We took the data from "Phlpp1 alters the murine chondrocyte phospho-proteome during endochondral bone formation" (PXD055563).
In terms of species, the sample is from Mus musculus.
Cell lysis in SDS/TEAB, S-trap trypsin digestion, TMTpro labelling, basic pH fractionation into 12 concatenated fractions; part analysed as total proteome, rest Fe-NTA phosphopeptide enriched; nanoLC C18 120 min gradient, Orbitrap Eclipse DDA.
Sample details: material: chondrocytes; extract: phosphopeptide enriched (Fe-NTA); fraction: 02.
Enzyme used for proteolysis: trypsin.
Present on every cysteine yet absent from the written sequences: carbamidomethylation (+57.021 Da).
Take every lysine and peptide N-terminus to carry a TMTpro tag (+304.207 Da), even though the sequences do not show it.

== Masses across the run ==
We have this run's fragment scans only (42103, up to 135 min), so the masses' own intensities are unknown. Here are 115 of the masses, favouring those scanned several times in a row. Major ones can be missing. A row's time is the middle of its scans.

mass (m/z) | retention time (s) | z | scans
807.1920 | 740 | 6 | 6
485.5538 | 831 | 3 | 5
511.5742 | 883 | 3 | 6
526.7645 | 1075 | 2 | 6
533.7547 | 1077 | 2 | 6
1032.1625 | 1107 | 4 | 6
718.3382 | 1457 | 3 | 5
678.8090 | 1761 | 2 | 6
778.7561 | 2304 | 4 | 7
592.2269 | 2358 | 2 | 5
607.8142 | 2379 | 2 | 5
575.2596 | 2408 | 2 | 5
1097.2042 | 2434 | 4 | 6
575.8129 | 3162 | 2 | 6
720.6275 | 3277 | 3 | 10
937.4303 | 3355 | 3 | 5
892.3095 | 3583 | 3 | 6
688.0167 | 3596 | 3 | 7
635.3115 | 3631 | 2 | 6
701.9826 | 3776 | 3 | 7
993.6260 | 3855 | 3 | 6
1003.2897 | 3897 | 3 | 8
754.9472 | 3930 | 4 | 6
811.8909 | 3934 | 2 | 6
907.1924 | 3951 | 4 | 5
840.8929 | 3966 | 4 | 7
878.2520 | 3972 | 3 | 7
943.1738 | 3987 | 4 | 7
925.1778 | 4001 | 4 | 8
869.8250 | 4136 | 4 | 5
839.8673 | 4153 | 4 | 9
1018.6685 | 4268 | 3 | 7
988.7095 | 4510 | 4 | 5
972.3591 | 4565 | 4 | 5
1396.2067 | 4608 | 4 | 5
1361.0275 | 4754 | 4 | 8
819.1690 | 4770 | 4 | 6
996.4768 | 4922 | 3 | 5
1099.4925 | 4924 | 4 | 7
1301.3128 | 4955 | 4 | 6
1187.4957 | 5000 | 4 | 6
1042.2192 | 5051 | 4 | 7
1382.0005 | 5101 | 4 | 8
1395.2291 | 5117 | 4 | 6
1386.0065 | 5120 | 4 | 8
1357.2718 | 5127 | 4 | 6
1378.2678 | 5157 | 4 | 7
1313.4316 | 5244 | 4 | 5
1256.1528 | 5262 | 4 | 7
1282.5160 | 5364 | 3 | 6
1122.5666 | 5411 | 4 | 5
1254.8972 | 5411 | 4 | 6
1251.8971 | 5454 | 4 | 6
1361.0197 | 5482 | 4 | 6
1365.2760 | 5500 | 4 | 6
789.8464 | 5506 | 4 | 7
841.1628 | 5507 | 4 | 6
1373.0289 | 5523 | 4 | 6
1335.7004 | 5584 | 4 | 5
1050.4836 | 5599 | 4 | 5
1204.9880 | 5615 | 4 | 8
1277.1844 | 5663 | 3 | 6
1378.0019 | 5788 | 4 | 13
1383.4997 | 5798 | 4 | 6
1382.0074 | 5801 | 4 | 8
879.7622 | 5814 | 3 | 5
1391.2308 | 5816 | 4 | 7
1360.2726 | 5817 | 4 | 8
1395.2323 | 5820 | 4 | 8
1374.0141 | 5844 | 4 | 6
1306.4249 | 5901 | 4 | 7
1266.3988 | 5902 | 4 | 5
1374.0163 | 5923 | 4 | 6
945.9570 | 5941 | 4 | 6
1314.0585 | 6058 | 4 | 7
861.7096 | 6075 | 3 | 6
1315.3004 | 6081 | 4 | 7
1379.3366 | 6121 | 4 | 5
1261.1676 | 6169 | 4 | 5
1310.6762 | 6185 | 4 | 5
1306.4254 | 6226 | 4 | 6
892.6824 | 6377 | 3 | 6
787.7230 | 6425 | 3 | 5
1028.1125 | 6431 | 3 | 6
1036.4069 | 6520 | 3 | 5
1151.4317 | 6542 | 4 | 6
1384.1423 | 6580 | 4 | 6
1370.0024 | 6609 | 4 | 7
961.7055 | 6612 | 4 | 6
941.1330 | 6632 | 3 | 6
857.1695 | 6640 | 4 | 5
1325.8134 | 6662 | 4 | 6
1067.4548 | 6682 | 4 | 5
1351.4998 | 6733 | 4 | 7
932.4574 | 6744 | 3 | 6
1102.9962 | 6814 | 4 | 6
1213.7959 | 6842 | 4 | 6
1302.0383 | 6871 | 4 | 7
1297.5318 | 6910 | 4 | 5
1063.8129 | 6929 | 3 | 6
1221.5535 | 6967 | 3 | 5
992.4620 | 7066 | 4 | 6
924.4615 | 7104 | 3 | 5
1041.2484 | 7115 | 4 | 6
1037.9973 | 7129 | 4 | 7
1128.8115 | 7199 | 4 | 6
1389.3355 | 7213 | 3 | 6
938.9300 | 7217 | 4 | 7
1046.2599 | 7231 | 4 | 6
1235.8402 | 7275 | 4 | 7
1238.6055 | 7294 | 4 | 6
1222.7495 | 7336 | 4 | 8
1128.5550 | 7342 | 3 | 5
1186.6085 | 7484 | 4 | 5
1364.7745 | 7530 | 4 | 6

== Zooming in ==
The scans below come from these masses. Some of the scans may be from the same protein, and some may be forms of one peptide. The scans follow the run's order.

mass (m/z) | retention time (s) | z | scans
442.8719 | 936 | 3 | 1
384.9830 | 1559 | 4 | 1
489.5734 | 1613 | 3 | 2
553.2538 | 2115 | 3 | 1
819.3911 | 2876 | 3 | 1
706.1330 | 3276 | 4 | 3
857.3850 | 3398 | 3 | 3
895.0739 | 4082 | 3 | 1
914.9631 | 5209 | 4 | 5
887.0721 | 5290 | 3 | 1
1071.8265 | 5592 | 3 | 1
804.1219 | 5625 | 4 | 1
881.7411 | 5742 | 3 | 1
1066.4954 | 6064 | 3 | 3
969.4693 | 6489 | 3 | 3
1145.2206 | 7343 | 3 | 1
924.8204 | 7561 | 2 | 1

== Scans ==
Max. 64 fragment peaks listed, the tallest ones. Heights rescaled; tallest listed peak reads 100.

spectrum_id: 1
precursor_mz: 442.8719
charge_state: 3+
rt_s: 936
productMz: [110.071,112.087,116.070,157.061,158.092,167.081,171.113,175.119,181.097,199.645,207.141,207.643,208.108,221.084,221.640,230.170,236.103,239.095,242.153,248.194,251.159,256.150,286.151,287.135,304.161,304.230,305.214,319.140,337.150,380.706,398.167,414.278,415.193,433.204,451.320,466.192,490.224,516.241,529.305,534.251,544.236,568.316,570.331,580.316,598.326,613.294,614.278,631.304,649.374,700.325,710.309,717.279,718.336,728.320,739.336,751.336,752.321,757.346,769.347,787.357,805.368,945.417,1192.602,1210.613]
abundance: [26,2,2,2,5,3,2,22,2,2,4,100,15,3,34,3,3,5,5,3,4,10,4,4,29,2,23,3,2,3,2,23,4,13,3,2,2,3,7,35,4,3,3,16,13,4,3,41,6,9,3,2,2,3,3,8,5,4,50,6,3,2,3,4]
Sequence: HSS(+79.97)PTEER, probability 80% / HS(+79.97)SPTEER, probability 20%
From: Mitogen-activated protein kinase kinase kinase 4 (Map3k4, O08648)
What each peak is under the best match: 175.119 -> y1; 304.161 -> y2; 433.204 -> y3; 534.251 -> y4; 631.304 -> y5; 221.640 -> b1 2+; 529.305 -> b2; 158.092 -> y1-NH3; 286.151 -> y2-H2O; 287.135 -> y2-NH3; 415.193 -> y3-H2O; 516.241 -> y4-H2O; 613.294 -> y5-H2O; 614.278 -> y5-NH3; 700.325 -> y6-H3PO4; 787.357 -> y7-H3PO4; 256.150 -> b2-H2O 2+; 598.326 -> b3-H3PO4; 414.278 -> a1; 110.071 -> immonium H; 112.087 -> immonium R-NH3; 305.214 -> tag ion

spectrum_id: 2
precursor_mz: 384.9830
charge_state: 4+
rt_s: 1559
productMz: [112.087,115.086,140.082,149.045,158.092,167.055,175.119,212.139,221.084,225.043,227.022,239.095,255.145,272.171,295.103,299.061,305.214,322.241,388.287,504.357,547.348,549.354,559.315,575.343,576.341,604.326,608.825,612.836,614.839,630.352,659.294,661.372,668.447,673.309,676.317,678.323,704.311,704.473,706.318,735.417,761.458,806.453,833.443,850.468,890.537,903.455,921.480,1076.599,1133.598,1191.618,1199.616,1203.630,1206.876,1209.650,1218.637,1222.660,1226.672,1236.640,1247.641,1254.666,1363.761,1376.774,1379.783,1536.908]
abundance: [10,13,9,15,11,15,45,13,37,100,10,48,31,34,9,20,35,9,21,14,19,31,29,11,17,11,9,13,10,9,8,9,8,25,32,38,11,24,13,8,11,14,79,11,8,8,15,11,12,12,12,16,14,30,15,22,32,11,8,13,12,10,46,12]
Sequence: RDAADKPR, probability 99%
From: Chromobox protein homolog 3 (Cbx3, P23198)
What each peak is: 175.119 -> y1; 272.171 -> y2; 704.473 -> y3; 890.537 -> y5; 1076.599 -> y7; 576.341 -> b2; 833.443 -> b5; 158.092 -> y1-NH3; 255.145 -> y2-NH3; 559.315 -> b2-NH3; 630.352 -> b3-NH3; 1536.908 -> precursor; 112.087 -> immonium R-NH3; 305.214 -> tag ion

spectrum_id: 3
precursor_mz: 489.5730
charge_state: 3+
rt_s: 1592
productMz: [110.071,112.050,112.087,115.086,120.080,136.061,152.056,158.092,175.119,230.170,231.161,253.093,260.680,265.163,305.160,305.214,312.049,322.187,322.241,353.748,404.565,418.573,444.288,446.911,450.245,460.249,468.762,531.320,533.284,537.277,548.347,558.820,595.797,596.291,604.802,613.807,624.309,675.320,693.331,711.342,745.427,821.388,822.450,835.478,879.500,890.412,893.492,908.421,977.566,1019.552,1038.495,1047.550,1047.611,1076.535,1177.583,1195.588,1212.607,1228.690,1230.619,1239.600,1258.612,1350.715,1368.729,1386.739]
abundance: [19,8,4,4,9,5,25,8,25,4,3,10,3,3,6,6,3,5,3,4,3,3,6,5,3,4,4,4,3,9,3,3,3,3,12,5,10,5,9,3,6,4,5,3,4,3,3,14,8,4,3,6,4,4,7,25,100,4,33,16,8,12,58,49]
Sequence: RSQS(+79.97)SSQFR, probability 95%
From: Serine/threonine-protein phosphatase 2A 56 kDa regulatory subunit epsilon isoform (Ppp2r5e, Q61151)
What each peak is: 175.119 -> y1; 322.187 -> y2; 450.245 -> y3; 537.277 -> y4; 624.309 -> y5; 231.161 -> b1 2+; 548.347 -> b2; 158.092 -> y1-NH3; 305.160 -> y2-NH3; 693.331 -> y6-H3PO4; 821.388 -> y7-H3PO4; 908.421 -> y8-H3PO4; 531.320 -> b2-NH3; 745.427 -> b4-H3PO4; 460.249 -> b6-H3PO4 2+; 1047.550 -> b7-H3PO4; 112.087 -> immonium R-NH3; 120.080 -> immonium F; 305.214 -> tag ion

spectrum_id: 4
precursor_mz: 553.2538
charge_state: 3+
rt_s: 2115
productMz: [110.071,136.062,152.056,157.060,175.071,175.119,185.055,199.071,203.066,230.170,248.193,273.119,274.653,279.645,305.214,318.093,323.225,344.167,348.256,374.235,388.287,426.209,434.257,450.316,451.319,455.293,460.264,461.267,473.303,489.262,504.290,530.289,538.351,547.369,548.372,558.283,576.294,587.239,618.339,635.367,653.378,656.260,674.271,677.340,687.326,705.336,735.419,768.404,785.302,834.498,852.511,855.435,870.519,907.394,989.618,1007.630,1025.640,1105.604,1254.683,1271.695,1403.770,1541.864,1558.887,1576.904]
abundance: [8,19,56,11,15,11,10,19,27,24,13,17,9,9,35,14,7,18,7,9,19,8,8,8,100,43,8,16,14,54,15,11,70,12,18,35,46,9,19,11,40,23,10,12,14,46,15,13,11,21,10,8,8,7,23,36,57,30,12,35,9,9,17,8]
Sequence: S(+79.97)DSESDDSK, probability 99%
From: Chromobox protein homolog 3 (Cbx3, P23198)
What each peak is: 451.319 -> y1; 538.351 -> y2; 653.378 -> y3; 768.404 -> y4; 855.435 -> y5; 587.239 -> b2; 674.271 -> b3; 635.367 -> y3-H2O; 489.262 -> b2-H3PO4; 576.294 -> b3-H3PO4; 656.260 -> b3-H2O; 705.336 -> b4-H3PO4; 785.302 -> b4-H2O; 907.394 -> b6-H3PO4; 318.093 -> int(SDD); 305.214 -> tag ion

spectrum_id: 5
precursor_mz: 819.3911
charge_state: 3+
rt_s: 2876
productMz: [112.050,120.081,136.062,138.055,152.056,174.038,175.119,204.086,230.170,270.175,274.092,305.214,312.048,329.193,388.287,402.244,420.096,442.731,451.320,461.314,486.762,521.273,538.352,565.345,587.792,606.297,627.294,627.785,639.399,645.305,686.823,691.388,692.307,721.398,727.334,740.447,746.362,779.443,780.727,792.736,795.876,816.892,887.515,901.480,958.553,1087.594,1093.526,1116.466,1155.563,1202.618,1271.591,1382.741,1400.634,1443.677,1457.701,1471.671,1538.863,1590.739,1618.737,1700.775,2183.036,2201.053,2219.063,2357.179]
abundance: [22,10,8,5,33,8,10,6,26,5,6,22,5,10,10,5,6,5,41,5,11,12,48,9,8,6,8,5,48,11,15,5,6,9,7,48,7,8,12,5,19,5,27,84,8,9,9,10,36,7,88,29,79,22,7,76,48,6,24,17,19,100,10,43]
Sequence: RTHSDAS(+79.97)DDEAFTTSK, probability 99%
From: Rho GTPase-activating protein 5 (Arhgap5, P97393)
What each peak is: 451.320 -> y1; 538.352 -> y2; 639.399 -> y3; 740.447 -> y4; 887.515 -> y5; 958.553 -> y6; 1087.594 -> y7; 1202.618 -> y8; 461.314 -> b1; 901.480 -> b5; 486.762 -> b6 2+; 1457.701 -> y11-H3PO4; 442.731 -> b5-NH3 2+; 521.273 -> b7-H3PO4 2+; 1271.591 -> b9-H3PO4; 1400.634 -> b10-H3PO4; 1471.671 -> b11-H3PO4; 1618.737 -> b12-H3PO4; 120.081 -> immonium F; 305.214 -> tag ion

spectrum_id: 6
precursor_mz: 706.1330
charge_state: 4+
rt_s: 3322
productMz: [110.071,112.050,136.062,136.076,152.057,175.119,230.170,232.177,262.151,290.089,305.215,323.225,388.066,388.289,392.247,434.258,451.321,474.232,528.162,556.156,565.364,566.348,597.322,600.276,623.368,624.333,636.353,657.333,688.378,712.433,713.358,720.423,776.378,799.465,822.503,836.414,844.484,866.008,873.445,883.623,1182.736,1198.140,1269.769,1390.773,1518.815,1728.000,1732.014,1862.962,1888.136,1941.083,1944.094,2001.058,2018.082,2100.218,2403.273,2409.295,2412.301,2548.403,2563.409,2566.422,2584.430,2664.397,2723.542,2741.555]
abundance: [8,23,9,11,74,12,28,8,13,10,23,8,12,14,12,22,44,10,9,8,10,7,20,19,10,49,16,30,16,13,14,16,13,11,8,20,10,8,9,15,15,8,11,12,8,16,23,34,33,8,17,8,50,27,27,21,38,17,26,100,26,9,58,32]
Sequence: SYS(+79.97)PDGKESPSDKK, probability 99%
From: Matrin-3 (Matr3, Q8K310)
What each peak is: 451.321 -> y1; 883.623 -> y2; 1182.736 -> y5; 1269.769 -> y6; 1888.136 -> y9; 2100.218 -> y11; 392.247 -> b1; 624.333 -> b3-H3PO4; 836.414 -> b5-H3PO4; 136.076 -> immonium Y; 305.215 -> tag ion

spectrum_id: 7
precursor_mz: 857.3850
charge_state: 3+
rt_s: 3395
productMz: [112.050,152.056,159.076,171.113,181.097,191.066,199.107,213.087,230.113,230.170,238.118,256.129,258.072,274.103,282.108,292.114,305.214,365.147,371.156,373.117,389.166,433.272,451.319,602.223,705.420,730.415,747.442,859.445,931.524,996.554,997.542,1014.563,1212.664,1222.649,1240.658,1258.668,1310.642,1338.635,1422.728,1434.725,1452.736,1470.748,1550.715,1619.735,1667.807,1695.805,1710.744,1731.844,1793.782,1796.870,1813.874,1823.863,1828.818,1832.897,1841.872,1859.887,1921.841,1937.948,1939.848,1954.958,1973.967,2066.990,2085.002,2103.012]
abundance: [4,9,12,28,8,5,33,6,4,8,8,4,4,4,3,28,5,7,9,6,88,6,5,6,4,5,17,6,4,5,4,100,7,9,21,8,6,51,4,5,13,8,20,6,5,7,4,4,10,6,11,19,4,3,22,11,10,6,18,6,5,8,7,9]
Sequence: QSARPST(+79.97)PEPDCTQLEPTGD, probability 98%
From: TBC1 domain family member 1 (Tbc1d1, Q60949)
What each peak is: 191.066 -> y2; 292.114 -> y3; 389.166 -> y4; 433.272 -> b1; 747.442 -> b4; 931.524 -> b6; 1338.635 -> b9; 1550.715 -> b11; 1710.744 -> b12; 1939.848 -> b14; 274.103 -> y3-H2O; 371.156 -> y4-H2O; 730.415 -> b4-NH3; 1014.563 -> b7-H3PO4; 1240.658 -> b9-H3PO4; 1452.736 -> b11-H3PO4; 1793.782 -> b13-H2O; 1841.872 -> b14-H3PO4; 1921.841 -> b14-H2O; 1954.958 -> b15-H3PO4; 1310.642 -> a9; 159.076 -> int(SA); 171.113 -> int(PT-CO); 181.097 -> int(PT-H2O); 199.107 -> int(PT); 213.087 -> int(PD); 230.113 -> int(TQ); 238.118 -> int(PTG-H2O); 256.129 -> int(PTG); 373.117 -> int(PDC); 602.223 -> int(PDCTQ); 305.214 -> tag ion

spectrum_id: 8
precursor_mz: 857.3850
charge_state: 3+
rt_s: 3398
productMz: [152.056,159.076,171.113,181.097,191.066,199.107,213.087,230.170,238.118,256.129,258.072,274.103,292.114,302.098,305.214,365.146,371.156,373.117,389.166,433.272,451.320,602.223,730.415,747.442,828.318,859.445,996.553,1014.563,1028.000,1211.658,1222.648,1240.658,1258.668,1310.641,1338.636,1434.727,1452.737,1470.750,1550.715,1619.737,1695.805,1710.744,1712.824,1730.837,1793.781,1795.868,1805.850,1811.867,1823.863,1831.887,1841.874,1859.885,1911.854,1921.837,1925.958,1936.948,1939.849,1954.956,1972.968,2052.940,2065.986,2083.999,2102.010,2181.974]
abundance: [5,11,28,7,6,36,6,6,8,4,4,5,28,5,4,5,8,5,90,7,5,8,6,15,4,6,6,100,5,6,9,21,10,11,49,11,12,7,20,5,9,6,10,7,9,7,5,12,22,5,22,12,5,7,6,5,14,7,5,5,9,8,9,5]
The same precursor as scan 7 and at about the same time. The peaks in common include that scan's b4, b9, b11, b12, b14, y2, y3 and y4.
Sequence: QSARPST(+79.97)PEPDCTQLEPTGD, probability 70% / QSARPS(+79.97)TPEPDCTQLEPTGD, probability 30%
From: TBC1 domain family member 1 (Tbc1d1, Q60949)
What each peak is under the best match: 191.066 -> y2; 292.114 -> y3; 389.166 -> y4; 433.272 -> b1; 747.442 -> b4; 1338.636 -> b9; 1550.715 -> b11; 1710.744 -> b12; 1939.849 -> b14; 2052.940 -> b15; 2181.974 -> b16; 274.103 -> y3-H2O; 371.156 -> y4-H2O; 730.415 -> b4-NH3; 1014.563 -> b7-H3PO4; 1240.658 -> b9-H3PO4; 1452.737 -> b11-H3PO4; 1793.781 -> b13-H2O; 1841.874 -> b14-H3PO4; 1921.837 -> b14-H2O; 1954.956 -> b15-H3PO4; 2083.999 -> b16-H3PO4; 1310.641 -> a9; 1911.854 -> a14; 159.076 -> int(SA); 171.113 -> int(PT-CO); 181.097 -> int(PT-H2O); 199.107 -> int(PT); 213.087 -> int(PD); 238.118 -> int(PTG-H2O); 256.129 -> int(PTG); 373.117 -> int(PDC); 602.223 -> int(PDCTQ); 305.214 -> tag ion

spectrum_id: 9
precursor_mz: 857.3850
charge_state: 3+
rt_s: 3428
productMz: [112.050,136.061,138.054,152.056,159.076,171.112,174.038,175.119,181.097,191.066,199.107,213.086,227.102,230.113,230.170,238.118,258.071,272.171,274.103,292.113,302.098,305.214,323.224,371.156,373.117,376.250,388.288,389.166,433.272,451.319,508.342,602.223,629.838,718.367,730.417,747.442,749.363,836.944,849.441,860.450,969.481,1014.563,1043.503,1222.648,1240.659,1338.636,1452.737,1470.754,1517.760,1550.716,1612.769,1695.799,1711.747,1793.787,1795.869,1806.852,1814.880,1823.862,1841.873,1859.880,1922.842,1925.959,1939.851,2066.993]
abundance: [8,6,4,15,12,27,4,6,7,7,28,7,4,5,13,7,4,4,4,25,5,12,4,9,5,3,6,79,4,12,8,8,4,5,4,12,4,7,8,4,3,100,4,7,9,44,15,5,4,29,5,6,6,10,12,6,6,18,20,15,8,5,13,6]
Same precursor as scan 7. Recurring here: scan 7's b1, b4, b9, b11, b14, y2, y3 and y4.
Sequence: QSARPST(+79.97)PEPDCTQLEPTGD, probability 70% / QSARPS(+79.97)TPEPDCTQLEPTGD, probability 30%
From: TBC1 domain family member 1 (Tbc1d1, Q60949)
What each peak is under the best match: 191.066 -> y2; 292.113 -> y3; 389.166 -> y4; 433.272 -> b1; 747.442 -> b4; 1338.636 -> b9; 1550.716 -> b11; 1939.851 -> b14; 274.103 -> y3-H2O; 371.156 -> y4-H2O; 730.417 -> b4-NH3; 1014.563 -> b7-H3PO4; 1240.659 -> b9-H3PO4; 1452.737 -> b11-H3PO4; 1612.769 -> b12-H3PO4; 1793.787 -> b13-H2O; 1841.873 -> b14-H3PO4; 1922.842 -> b14-NH3; 159.076 -> int(SA); 171.112 -> int(PT-CO); 181.097 -> int(PT-H2O); 199.107 -> int(PT); 213.086 -> int(PD); 227.102 -> int(PE); 230.113 -> int(TQ); 373.117 -> int(PDC); 602.223 -> int(PDCTQ); 305.214 -> tag ion

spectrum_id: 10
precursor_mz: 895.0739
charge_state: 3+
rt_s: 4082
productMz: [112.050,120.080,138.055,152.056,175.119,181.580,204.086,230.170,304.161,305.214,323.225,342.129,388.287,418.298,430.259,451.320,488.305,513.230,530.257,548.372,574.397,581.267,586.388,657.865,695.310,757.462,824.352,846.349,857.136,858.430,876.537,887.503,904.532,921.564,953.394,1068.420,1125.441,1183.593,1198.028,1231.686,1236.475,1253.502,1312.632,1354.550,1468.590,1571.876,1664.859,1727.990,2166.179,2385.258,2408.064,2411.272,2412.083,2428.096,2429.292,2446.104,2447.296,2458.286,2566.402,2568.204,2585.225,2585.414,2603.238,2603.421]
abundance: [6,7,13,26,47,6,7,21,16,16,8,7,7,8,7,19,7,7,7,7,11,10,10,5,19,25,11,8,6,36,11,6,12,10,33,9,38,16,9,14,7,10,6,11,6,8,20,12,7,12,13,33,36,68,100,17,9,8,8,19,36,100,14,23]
Sequence: IRNS(+79.97)FVNNTQGDEENGFSDR, probability 99%
From: Rho GTPase-activating protein 5 (Arhgap5, P97393)
What each peak is: 175.119 -> y1; 581.267 -> y5; 695.310 -> y6; 824.352 -> y7; 953.394 -> y8; 1068.420 -> y9; 1125.441 -> y10; 1253.502 -> y11; 1354.550 -> y12; 1468.590 -> y13; 418.298 -> b1; 574.397 -> b2; 1236.475 -> y11-NH3; 757.462 -> b4-H3PO4; 904.532 -> b5-H3PO4; 1231.686 -> b8-H3PO4; 1312.632 -> b8-NH3; 120.080 -> immonium F; 305.214 -> tag ion

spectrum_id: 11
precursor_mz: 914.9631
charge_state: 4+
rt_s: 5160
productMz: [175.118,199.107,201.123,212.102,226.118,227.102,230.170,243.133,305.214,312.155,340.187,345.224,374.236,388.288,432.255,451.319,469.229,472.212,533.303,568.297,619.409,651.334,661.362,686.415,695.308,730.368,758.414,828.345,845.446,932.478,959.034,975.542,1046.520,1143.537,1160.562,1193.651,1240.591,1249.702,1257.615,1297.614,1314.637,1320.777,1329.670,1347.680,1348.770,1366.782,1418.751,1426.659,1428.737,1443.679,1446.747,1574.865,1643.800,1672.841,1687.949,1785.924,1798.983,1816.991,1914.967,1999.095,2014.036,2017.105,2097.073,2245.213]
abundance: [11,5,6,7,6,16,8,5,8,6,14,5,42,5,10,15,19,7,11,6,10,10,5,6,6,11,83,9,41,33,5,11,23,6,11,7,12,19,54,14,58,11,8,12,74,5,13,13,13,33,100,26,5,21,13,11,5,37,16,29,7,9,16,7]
Sequence: S(+79.97)PGSN(+0.98)SKVPEIEVTVEGPNNSSPQTSAVR, probability 90%
From: General transcription factor II-I (Gtf2i, Q9ESZ8)
What each peak is: 175.118 -> y1; 345.224 -> y3; 432.255 -> y4; 533.303 -> y5; 661.362 -> y6; 758.414 -> y7; 845.446 -> y8; 932.478 -> y9; 1046.520 -> y10; 1160.562 -> y11; 1257.615 -> y12; 1314.637 -> y13; 1443.679 -> y14; 1643.800 -> y16; 472.212 -> b1; 828.345 -> b5; 1347.680 -> b7; 1446.747 -> b8; 1672.841 -> b10; 1785.924 -> b11; 1914.967 -> b12; 2014.036 -> b13; 1143.537 -> y11-NH3; 1240.591 -> y12-NH3; 1297.614 -> y13-NH3; 1426.659 -> y14-NH3; 695.308 -> b4-H2O; 730.368 -> b5-H3PO4; 1249.702 -> b7-H3PO4; 1329.670 -> b7-H2O; 1348.770 -> b8-H3PO4; 1428.737 -> b8-H2O; 1574.865 -> b10-H3PO4; 1687.949 -> b11-H3PO4; 1816.991 -> b12-H3PO4; 2017.105 -> b14-H3PO4; 2097.073 -> b14-H2O; 2245.213 -> b16-H3PO4; 1418.751 -> a8; 199.107 -> int(PE-CO); 201.123 -> int(VT); 212.102 -> int(PN); 226.118 -> int(PQ); 227.102 -> int(PE); 243.133 -> int(EI); 340.187 -> int(PEI); 469.229 -> int(PEIE); 568.297 -> int(PEIEV); 619.409 -> int(SKV); 305.214 -> tag ion

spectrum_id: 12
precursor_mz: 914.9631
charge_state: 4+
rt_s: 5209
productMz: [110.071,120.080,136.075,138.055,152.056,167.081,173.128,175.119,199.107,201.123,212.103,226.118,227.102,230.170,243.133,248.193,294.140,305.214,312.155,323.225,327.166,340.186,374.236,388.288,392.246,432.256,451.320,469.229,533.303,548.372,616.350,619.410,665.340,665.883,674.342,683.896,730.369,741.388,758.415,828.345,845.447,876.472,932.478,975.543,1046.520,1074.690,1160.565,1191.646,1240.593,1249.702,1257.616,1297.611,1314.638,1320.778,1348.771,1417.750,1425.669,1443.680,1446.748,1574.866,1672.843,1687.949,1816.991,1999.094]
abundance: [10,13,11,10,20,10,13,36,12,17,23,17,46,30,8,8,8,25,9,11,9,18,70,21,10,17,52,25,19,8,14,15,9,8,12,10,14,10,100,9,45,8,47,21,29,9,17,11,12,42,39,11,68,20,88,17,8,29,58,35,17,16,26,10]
The same precursor as scan 11. A modification may sit on another residue here, which would move the fragments between the two sites. Recurring here: that scan's y7, y8, y9, y10, y11, y12, y13 and y14.
Sequence: SPGSN(+0.98)SKVPEIEVT(+79.97)VEGPNNSSPQTSAVR, probability 90%
From: General transcription factor II-I (Gtf2i, Q9ESZ8)
What each peak is: 175.119 -> y1; 432.256 -> y4; 533.303 -> y5; 758.415 -> y7; 845.447 -> y8; 932.478 -> y9; 1046.520 -> y10; 1160.565 -> y11; 1257.616 -> y12; 1314.638 -> y13; 1443.680 -> y14; 392.246 -> b1; 683.896 -> b8 2+; 741.388 -> y7-NH3; 1240.593 -> y12-NH3; 1297.611 -> y13-NH3; 1425.669 -> y14-H2O; 730.369 -> b5-H2O; 1249.702 -> b7-H2O; 1348.771 -> b8-H2O; 1574.866 -> b10-H2O; 1687.949 -> b11-H2O; 1816.991 -> b12-H2O; 199.107 -> int(PE-CO); 212.103 -> int(PN); 226.118 -> int(PQ); 227.102 -> int(PE); 243.133 -> int(EI); 327.166 -> int(PQT); 340.186 -> int(PEI); 469.229 -> int(PEIE); 619.410 -> int(SKV); 876.472 -> int(PGSN(+0.98)SK); 305.214 -> tag ion

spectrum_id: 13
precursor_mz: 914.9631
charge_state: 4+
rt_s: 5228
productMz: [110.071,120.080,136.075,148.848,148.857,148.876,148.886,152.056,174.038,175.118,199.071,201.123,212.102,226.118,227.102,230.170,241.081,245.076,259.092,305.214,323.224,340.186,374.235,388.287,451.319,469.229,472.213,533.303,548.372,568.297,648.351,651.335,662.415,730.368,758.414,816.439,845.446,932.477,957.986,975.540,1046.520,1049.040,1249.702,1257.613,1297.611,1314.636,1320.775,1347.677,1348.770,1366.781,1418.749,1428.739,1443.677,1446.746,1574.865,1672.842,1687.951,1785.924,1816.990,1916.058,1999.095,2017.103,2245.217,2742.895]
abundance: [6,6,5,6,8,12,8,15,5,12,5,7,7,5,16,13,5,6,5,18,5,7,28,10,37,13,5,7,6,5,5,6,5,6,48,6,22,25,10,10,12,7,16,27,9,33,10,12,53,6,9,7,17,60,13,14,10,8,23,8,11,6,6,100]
The same precursor as scan 11. Recurring here: scan 11's y5, y7, y8, y9, y10, y12, y13 and y14.
Sequence: S(+79.97)PGSN(+0.98)SKVPEIEVTVEGPNNSSPQTSAVR, probability 90%
From: General transcription factor II-I (Gtf2i, Q9ESZ8)
What each peak is: 175.118 -> y1; 533.303 -> y5; 758.414 -> y7; 845.446 -> y8; 932.477 -> y9; 1046.520 -> y10; 1257.613 -> y12; 1314.636 -> y13; 1443.677 -> y14; 472.213 -> b1; 1347.677 -> b7; 1446.746 -> b8; 1672.842 -> b10; 1785.924 -> b11; 957.986 -> b12 2+; 1297.611 -> y13-NH3; 730.368 -> b5-H3PO4; 1249.702 -> b7-H3PO4; 1348.770 -> b8-H3PO4; 1428.739 -> b8-H2O; 1574.865 -> b10-H3PO4; 1687.951 -> b11-H3PO4; 1816.990 -> b12-H3PO4; 1916.058 -> b13-H3PO4; 2017.103 -> b14-H3PO4; 1049.040 -> b14-H2O 2+; 2245.217 -> b16-H3PO4; 1418.749 -> a8; 201.123 -> int(VT); 212.102 -> int(PN); 226.118 -> int(PQ); 227.102 -> int(PE); 340.186 -> int(PEI); 469.229 -> int(PEIE); 568.297 -> int(PEIEV); 305.214 -> tag ion

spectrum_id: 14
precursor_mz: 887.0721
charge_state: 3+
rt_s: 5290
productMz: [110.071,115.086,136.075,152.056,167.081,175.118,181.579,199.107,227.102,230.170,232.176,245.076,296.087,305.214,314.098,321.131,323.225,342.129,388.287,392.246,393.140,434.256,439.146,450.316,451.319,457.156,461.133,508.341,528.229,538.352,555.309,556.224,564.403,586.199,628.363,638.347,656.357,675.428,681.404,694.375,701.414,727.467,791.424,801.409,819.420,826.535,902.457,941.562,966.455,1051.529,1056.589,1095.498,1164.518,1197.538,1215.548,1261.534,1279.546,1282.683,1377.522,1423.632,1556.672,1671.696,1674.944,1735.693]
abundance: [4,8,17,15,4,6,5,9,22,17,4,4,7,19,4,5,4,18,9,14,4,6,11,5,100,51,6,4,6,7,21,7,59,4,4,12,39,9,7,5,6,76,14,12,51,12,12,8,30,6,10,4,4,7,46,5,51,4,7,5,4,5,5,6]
Sequence: SYTYM(+15.99)ES(+79.97)DPEDDVYLK, probability 99%
From: Large ribosomal subunit protein uL1m (Mrpl1, Q99N96)
What each peak is: 451.319 -> y1; 564.403 -> y2; 727.467 -> y3; 826.535 -> y4; 941.562 -> y5; 1056.589 -> y6; 1282.683 -> y8; 392.246 -> b1; 555.309 -> b2; 656.357 -> b3; 819.420 -> b4; 966.455 -> b5; 1095.498 -> b6; 1377.522 -> b8; 638.347 -> b3-H2O; 801.409 -> b4-H2O; 902.457 -> b5-CH4SO; 1164.518 -> b7-H3PO4; 1279.546 -> b8-H3PO4; 1735.693 -> b12-H3PO4; 628.363 -> a3; 791.424 -> a4; 199.107 -> int(PE-CO); 227.102 -> int(PE); 245.076 -> int(ED); 342.129 -> int(DPE); 457.156 -> int(DPED); 556.224 -> int(PEDDV); 136.075 -> immonium Y; 305.214 -> tag ion

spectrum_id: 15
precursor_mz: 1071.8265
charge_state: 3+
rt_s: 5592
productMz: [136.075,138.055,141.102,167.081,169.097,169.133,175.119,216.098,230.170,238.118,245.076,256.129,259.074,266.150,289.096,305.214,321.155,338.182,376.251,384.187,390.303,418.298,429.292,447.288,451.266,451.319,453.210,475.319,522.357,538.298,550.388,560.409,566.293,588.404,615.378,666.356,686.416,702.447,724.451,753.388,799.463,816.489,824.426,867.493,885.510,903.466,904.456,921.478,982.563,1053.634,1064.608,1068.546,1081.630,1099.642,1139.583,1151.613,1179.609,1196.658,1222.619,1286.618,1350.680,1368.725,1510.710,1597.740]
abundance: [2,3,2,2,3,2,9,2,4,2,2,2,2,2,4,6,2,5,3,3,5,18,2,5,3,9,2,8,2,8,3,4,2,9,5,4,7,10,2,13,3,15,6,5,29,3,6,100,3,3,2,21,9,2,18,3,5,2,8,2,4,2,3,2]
Sequence: IGLNNS(+79.97)PVN(+0.98)GNSSCQM(+15.99)AFPASQSLYR, probability 80% / IGLNNS(+79.97)PVNGN(+0.98)SSCQM(+15.99)AFPASQSLYR, probability 5% / other, probability 15%
From: Forkhead box protein C1 (Foxc1, Q61572)
What each peak is under the best match: 175.119 -> y1; 338.182 -> y2; 451.266 -> y3; 538.298 -> y4; 666.356 -> y5; 753.388 -> y6; 824.426 -> y7; 921.478 -> y8; 1068.546 -> y9; 1139.583 -> y10; 1286.618 -> y11; 418.298 -> b1; 475.319 -> b2; 588.404 -> b3; 702.447 -> b4; 816.489 -> b5; 1179.609 -> b8; 321.155 -> y2-NH3; 903.466 -> y8-H2O; 904.456 -> y8-NH3; 1222.619 -> y11-CH4SO; 1350.680 -> y12-CH4SO; 1510.710 -> y13-CH4SO; 1597.740 -> y14-CH4SO; 799.463 -> b5-NH3; 885.510 -> b6-H3PO4; 982.563 -> b7-H3PO4; 1081.630 -> b8-H3PO4; 1196.658 -> b9-H3PO4; 390.303 -> a1; 560.409 -> a3; 1151.613 -> a8; 141.102 -> int(PA-CO); 169.097 -> int(PA); 216.098 -> int(SQ); 238.118 -> int(PAS-H2O); 256.129 -> int(PAS); 289.096 -> int(CQ); 384.187 -> int(PASQ); 136.075 -> immonium Y; 305.214 -> tag ion

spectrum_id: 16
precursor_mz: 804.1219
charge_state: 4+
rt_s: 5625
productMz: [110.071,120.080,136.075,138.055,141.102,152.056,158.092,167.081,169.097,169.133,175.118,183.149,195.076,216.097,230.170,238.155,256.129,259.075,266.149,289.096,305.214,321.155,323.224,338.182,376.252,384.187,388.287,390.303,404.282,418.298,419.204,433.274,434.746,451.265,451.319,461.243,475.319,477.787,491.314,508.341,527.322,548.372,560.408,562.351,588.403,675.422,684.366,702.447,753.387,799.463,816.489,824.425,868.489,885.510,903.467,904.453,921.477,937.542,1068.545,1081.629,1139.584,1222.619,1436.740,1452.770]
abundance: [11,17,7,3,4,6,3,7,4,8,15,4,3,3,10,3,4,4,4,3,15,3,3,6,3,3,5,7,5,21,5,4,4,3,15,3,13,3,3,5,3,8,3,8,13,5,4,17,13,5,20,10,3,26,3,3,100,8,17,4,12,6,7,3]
Sequence: IGLNNS(+79.97)PVN(+0.98)GNSSCQM(+15.99)AFPASQSLYR, probability 70% / IGLNNS(+79.97)PVNGN(+0.98)SSCQM(+15.99)AFPASQSLYR, probability 20%
From: Forkhead box protein C1 (Foxc1, Q61572)
What each peak is under the best match: 175.118 -> y1; 338.182 -> y2; 451.265 -> y3; 753.387 -> y6; 824.425 -> y7; 921.477 -> y8; 461.243 -> y8 2+; 1068.545 -> y9; 1139.584 -> y10; 418.298 -> b1; 475.319 -> b2; 588.403 -> b3; 702.447 -> b4; 816.489 -> b5; 158.092 -> y1-NH3; 321.155 -> y2-NH3; 903.467 -> y8-H2O; 904.453 -> y8-NH3; 1222.619 -> y11-CH4SO; 799.463 -> b5-NH3; 885.510 -> b6-H3PO4; 1081.629 -> b8-H3PO4; 390.303 -> a1; 560.408 -> a3; 141.102 -> int(PA-CO); 169.097 -> int(PA); 216.097 -> int(SQ); 256.129 -> int(PAS); 289.096 -> int(CQ); 384.187 -> int(PASQ); 120.080 -> immonium F; 136.075 -> immonium Y; 305.214 -> tag ion

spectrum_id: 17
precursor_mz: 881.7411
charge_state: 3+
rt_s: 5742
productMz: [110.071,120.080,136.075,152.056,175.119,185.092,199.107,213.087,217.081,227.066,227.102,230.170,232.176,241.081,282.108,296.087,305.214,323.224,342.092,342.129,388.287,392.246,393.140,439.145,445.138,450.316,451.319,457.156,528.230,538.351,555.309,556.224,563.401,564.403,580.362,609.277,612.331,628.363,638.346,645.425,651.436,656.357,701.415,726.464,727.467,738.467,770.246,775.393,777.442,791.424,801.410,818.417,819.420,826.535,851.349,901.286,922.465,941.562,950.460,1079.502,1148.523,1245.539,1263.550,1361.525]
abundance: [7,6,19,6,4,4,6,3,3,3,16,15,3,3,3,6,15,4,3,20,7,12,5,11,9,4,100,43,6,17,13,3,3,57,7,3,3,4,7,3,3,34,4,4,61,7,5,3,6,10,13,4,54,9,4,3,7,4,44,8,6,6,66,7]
Against scan 14, this peptide measures about 15.99 Da lighter. Shared peaks include that scan's b2, b3, b4, y1, y2, y3, y4 and y5. Moved by the same mass: scan 14's b5 to 950.460, b6 to 1079.502, b8 to 1361.525.
Sequence: SYTYMES(+79.97)DPEDDVYLK, probability 99%
From: Large ribosomal subunit protein uL1m (Mrpl1, Q99N96)
What each peak is: 451.319 -> y1; 564.403 -> y2; 727.467 -> y3; 826.535 -> y4; 941.562 -> y5; 392.246 -> b1; 555.309 -> b2; 656.357 -> b3; 819.420 -> b4; 950.460 -> b5; 1079.502 -> b6; 1361.525 -> b8; 638.346 -> b3-H2O; 801.410 -> b4-H2O; 1148.523 -> b7-H3PO4; 1263.550 -> b8-H3PO4; 628.363 -> a3; 791.424 -> a4; 922.465 -> a5; 185.092 -> int(DP-CO); 199.107 -> int(PE-CO); 213.087 -> int(DP); 227.102 -> int(PE); 342.129 -> int(DPE); 457.156 -> int(DPED); 556.224 -> int(PEDDV); 136.075 -> immonium Y; 305.214 -> tag ion

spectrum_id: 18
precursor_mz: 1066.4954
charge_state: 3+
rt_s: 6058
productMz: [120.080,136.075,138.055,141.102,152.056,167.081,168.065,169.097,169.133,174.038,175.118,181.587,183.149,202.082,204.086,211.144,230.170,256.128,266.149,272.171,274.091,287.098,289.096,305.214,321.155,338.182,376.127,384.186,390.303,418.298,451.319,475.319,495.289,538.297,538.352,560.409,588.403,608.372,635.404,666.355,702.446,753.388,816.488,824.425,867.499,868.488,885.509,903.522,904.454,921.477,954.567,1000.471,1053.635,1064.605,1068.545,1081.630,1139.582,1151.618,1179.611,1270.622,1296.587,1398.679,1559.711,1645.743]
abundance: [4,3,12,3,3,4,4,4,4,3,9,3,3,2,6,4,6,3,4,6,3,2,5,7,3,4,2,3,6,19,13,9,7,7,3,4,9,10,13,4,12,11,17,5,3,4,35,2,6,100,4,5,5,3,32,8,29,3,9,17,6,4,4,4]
Sequence: IGLNNSPVN(+0.98)GNS(+79.97)SCQMAFPASQSLYR, probability 60% / IGLNNS(+79.97)PVNGNSSCQMAFPASQSLYR as its M+1 isotope, probability 15% / IGLNNSPVNGN(+0.98)S(+79.97)SCQMAFPASQSLYR, probability 10%
From: Forkhead box protein C1 (Foxc1, Q61572)
What each peak is under the best match: 175.118 -> y1; 338.182 -> y2; 538.297 -> y4; 666.355 -> y5; 753.388 -> y6; 824.425 -> y7; 921.477 -> y8; 1068.545 -> y9; 1139.582 -> y10; 1270.622 -> y11; 1398.679 -> y12; 1645.743 -> y14; 418.298 -> b1; 475.319 -> b2; 588.403 -> b3; 702.446 -> b4; 816.488 -> b5; 903.522 -> b6; 321.155 -> y2-NH3; 904.454 -> y8-NH3; 885.509 -> b6-H2O; 1081.630 -> b8-H2O; 390.303 -> a1; 560.409 -> a3; 141.102 -> int(PA-CO); 169.097 -> int(PA); 202.082 -> int(NS); 256.128 -> int(PAS); 287.098 -> int(N(+0.98)GN); 289.096 -> int(CQ); 376.127 -> int(SCQ); 384.186 -> int(PASQ); 120.080 -> immonium F; 136.075 -> immonium Y; 305.214 -> tag ion

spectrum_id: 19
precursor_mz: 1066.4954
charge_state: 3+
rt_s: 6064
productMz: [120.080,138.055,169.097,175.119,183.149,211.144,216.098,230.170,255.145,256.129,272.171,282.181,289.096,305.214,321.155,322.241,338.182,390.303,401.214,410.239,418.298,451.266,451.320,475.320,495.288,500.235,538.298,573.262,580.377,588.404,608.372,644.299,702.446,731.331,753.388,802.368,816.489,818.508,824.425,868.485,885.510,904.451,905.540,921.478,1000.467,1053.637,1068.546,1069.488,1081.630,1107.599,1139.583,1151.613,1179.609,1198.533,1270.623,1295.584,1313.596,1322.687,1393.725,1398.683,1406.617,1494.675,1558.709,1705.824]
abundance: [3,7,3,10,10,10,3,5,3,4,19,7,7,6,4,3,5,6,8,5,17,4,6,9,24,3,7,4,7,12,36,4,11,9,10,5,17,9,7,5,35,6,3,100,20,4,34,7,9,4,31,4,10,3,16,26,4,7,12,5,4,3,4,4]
Sequence: IGLNNS(+79.97)PVN(+0.98)GNSSCQMAFPASQSLYR, probability 65% / IGLNNS(+79.97)PVNGN(+0.98)SSCQMAFPASQSLYR, probability 20%
From: Forkhead box protein C1 (Foxc1, Q61572)
What each peak is under the best match: 175.119 -> y1; 338.182 -> y2; 451.266 -> y3; 538.298 -> y4; 753.388 -> y6; 824.425 -> y7; 921.478 -> y8; 1068.546 -> y9; 1139.583 -> y10; 1270.623 -> y11; 1398.683 -> y12; 1558.709 -> y13; 418.298 -> b1; 475.320 -> b2; 588.404 -> b3; 702.446 -> b4; 816.489 -> b5; 1179.609 -> b8; 321.155 -> y2-NH3; 904.451 -> y8-NH3; 885.510 -> b6-H3PO4; 1081.630 -> b8-H3PO4; 390.303 -> a1; 1151.613 -> a8; 169.097 -> int(PA); 216.098 -> int(SQ); 256.129 -> int(PAS); 289.096 -> int(CQ); 120.080 -> immonium F; 305.214 -> tag ion

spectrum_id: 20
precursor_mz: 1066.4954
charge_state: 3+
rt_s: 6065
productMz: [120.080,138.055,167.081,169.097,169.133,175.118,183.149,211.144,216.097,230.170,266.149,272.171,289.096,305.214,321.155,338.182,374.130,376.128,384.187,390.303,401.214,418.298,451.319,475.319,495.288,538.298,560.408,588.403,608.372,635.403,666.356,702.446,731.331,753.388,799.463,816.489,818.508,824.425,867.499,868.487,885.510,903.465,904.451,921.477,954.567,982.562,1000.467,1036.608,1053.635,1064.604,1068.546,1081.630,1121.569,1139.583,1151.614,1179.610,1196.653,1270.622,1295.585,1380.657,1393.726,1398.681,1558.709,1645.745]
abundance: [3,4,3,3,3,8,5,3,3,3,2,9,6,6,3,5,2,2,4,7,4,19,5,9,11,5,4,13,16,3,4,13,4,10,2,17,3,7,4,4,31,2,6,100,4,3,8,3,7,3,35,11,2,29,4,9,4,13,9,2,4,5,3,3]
Sequence: IGLNNS(+79.97)PVN(+0.98)GNSSCQMAFPASQSLYR, probability 85% / other, probability 15%
From: Forkhead box protein C1 (Foxc1, Q61572)
What each peak is: 175.118 -> y1; 338.182 -> y2; 538.298 -> y4; 666.356 -> y5; 753.388 -> y6; 824.425 -> y7; 921.477 -> y8; 1068.546 -> y9; 1139.583 -> y10; 1270.622 -> y11; 1398.681 -> y12; 1558.709 -> y13; 1645.745 -> y14; 418.298 -> b1; 475.319 -> b2; 588.403 -> b3; 702.446 -> b4; 816.489 -> b5; 1179.610 -> b8; 321.155 -> y2-NH3; 903.465 -> y8-H2O; 904.451 -> y8-NH3; 1121.569 -> y10-H2O; 799.463 -> b5-NH3; 885.510 -> b6-H3PO4; 982.562 -> b7-H3PO4; 1081.630 -> b8-H3PO4; 1196.653 -> b9-H3PO4; 390.303 -> a1; 560.408 -> a3; 1151.614 -> a8; 169.097 -> int(PA); 216.097 -> int(SQ); 289.096 -> int(CQ); 374.130 -> int(N(+0.98)GNS); 376.128 -> int(SCQ); 384.187 -> int(PASQ); 120.080 -> immonium F; 305.214 -> tag ion

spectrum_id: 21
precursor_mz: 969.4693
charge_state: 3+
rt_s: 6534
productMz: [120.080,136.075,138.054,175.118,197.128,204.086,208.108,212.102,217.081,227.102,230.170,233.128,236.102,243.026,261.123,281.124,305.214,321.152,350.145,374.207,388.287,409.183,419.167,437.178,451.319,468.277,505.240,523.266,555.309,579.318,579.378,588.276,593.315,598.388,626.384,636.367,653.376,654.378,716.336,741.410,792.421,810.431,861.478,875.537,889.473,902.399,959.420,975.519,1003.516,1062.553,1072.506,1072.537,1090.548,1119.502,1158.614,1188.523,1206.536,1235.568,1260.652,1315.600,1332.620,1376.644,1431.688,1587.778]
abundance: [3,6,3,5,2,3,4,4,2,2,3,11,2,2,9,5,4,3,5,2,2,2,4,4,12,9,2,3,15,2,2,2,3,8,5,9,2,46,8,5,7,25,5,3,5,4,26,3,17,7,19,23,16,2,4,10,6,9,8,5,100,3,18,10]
Sequence: YSVSS(+79.97)PNSLGVVPYLGGEQSYYR, probability 99%
From: Forkhead box protein C1 (Foxc1, Q61572)
What each peak is: 175.118 -> y1; 588.276 -> y4; 716.336 -> y5; 902.399 -> y7; 959.420 -> y8; 1072.506 -> y9; 1235.568 -> y10; 1332.620 -> y11; 1431.688 -> y12; 1587.778 -> y14; 468.277 -> b1; 555.309 -> b2; 654.378 -> b3; 741.410 -> b4; 1119.502 -> b7; 1206.536 -> b8; 1376.644 -> b10; 321.152 -> y2-NH3; 1315.600 -> y11-NH3; 636.367 -> b3-H2O; 810.431 -> b5-H3PO4; 1188.523 -> b8-H2O; 626.384 -> a3; 197.128 -> int(VP); 212.102 -> int(PN); 233.128 -> int(PY-CO); 261.123 -> int(PY); 374.207 -> int(PYL); 136.075 -> immonium Y; 305.214 -> tag ion

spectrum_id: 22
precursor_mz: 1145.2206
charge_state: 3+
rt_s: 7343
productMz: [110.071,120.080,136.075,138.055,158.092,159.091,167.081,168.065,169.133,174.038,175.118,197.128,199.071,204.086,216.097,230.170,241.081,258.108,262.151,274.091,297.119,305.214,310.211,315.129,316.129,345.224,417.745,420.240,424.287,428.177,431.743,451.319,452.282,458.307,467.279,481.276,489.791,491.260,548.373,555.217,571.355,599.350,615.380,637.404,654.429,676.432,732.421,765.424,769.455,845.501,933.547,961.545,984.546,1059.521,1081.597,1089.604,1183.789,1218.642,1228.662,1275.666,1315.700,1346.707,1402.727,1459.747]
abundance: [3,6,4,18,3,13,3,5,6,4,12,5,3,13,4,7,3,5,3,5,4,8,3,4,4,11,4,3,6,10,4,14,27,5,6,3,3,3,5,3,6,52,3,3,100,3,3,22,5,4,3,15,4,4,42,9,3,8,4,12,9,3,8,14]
Sequence: FFPS(+79.97)PVQEGAWESQGSSFPSQDPVLGLR, probability 99%
From: Zinc finger protein 746 (Znf746, Q3U133)
What each peak is: 175.118 -> y1; 345.224 -> y3; 458.307 -> y4; 654.429 -> y6; 769.455 -> y7; 984.546 -> y9; 1081.597 -> y10; 1228.662 -> y11; 1315.700 -> y12; 1402.727 -> y13; 1459.747 -> y14; 452.282 -> b1; 599.350 -> b2; 1059.521 -> b6; 158.092 -> y1-NH3; 637.404 -> y6-NH3; 765.424 -> b4-H3PO4; 961.545 -> b6-H3PO4; 1089.604 -> b7-H3PO4; 1218.642 -> b8-H3PO4; 1275.666 -> b9-H3PO4; 1346.707 -> b10-H3PO4; 424.287 -> a1; 571.355 -> a2; 169.133 -> int(PV-CO); 197.128 -> int(PV); 216.097 -> int(SQ); 258.108 -> int(QE); 297.119 -> int(QEG-H2O); 310.211 -> int(PVL); 315.129 -> int(QEG); 316.129 -> int(WE); 428.177 -> int(PSQD); 120.080 -> immonium F; 159.091 -> immonium W; 305.214 -> tag ion

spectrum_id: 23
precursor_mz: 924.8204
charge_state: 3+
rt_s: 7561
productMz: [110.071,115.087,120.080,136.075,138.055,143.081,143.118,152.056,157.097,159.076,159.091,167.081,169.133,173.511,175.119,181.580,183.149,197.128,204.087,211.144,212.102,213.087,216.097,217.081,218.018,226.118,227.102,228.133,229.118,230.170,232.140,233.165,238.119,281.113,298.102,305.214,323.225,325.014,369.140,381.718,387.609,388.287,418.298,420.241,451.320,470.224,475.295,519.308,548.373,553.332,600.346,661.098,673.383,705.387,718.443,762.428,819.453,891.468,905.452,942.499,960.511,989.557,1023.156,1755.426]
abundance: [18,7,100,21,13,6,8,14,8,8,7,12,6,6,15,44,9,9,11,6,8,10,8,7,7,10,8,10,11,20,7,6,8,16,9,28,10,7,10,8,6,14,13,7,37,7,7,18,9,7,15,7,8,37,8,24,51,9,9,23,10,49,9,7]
Sequence: DLSAAGIGLLAAATQS(+79.97)LSM(+15.99)PASLGR as its M+1 isotope, probability 35% / DLSAAGIGLLAAATQSLS(+79.97)M(+15.99)PASLGR as its M+1 isotope, probability 30% / DLSAAGIGLLAAAT(+79.97)QSLSM(+15.99)PASLGR as its M+1 isotope, probability 10% / other, probability 25%
From: Matrin-3 (Matr3, Q8K310), if the peptide is right
What each peak is under the best match: 175.119 -> y1; 232.140 -> y2; 600.346 -> y6; 420.241 -> b1; 762.428 -> b5; 819.453 -> b6; 989.557 -> b8; 673.383 -> b4-H2O; 305.214 -> tag ion

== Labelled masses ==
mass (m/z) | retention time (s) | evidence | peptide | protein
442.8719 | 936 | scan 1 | HSS(+79.97)PTEER (site uncertain) | Map3k4
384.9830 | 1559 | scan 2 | RDAADKPR | Cbx3
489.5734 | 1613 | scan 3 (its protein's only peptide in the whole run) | RSQS(+79.97)SSQFR | Ppp2r5e (rests on one peptide)
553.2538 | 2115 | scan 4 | S(+79.97)DSESDDSK | Cbx3
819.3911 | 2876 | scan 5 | RTHSDAS(+79.97)DDEAFTTSK | Arhgap5
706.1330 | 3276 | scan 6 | SYS(+79.97)PDGKESPSDKK | Matr3
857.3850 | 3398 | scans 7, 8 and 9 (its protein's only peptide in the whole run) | QSARPST(+79.97)PEPDCTQLEPTGD | Tbc1d1 (rests on one peptide)
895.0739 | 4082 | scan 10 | IRNS(+79.97)FVNNTQGDEENGFSDR | Arhgap5
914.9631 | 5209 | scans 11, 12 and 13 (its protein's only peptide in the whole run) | S(+79.97)PGSN(+0.98)SKVPEIEVTVEGPNNSSPQTSAVR | Gtf2i (rests on one peptide)
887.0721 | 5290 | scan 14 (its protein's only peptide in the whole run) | SYTYM(+15.99)ES(+79.97)DPEDDVYLK | Mrpl1 (rests on one peptide)
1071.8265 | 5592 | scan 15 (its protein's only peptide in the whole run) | IGLNNS(+79.97)PVN(+0.98)GNSSCQM(+15.99)AFPASQSLYR (uncertain) | Foxc1 (rests on one peptide)
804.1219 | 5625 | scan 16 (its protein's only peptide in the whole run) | IGLNNS(+79.97)PVN(+0.98)GNSSCQM(+15.99)AFPASQSLYR (uncertain) | Foxc1 (rests on one peptide)
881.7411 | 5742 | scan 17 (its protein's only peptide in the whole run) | SYTYMES(+79.97)DPEDDVYLK | Mrpl1 (rests on one peptide)
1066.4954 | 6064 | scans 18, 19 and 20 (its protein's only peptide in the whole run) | IGLNNS(+79.97)PVN(+0.98)GNSSCQMAFPASQSLYR | Foxc1 (rests on one peptide)
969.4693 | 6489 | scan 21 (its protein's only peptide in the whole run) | YSVSS(+79.97)PNSLGVVPYLGGEQSYYR | Foxc1 (rests on one peptide)
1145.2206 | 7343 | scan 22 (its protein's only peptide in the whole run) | FFPS(+79.97)PVQEGAWESQGSSFPSQDPVLGLR | Znf746 (rests on one peptide)
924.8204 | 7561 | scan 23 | DLSAAGIGLLAAATQS(+79.97)LSM(+15.99)PASLGR as its M+1 isotope (only a guess) | Matr3, if the peptide is right

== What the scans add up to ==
- Scans 2 and 4: 2 peptides of Chromobox protein homolog 3 (Cbx3, P23198). These scans cover residues 95-103 and 108-115 of its 183 residues.
- Scans 5 and 10: 2 peptides of Rho GTPase-activating protein 5 (Arhgap5, P97393). These scans cover residues 1122-1141 and 1171-1186 of its 1503 residues.
- Scans 15, 16, 18, 19, 20 and 21: 2 peptides of Forkhead box protein C1 (Foxc1, Q61572). These scans cover residues 5-27 and 516-541 of its 553 residues.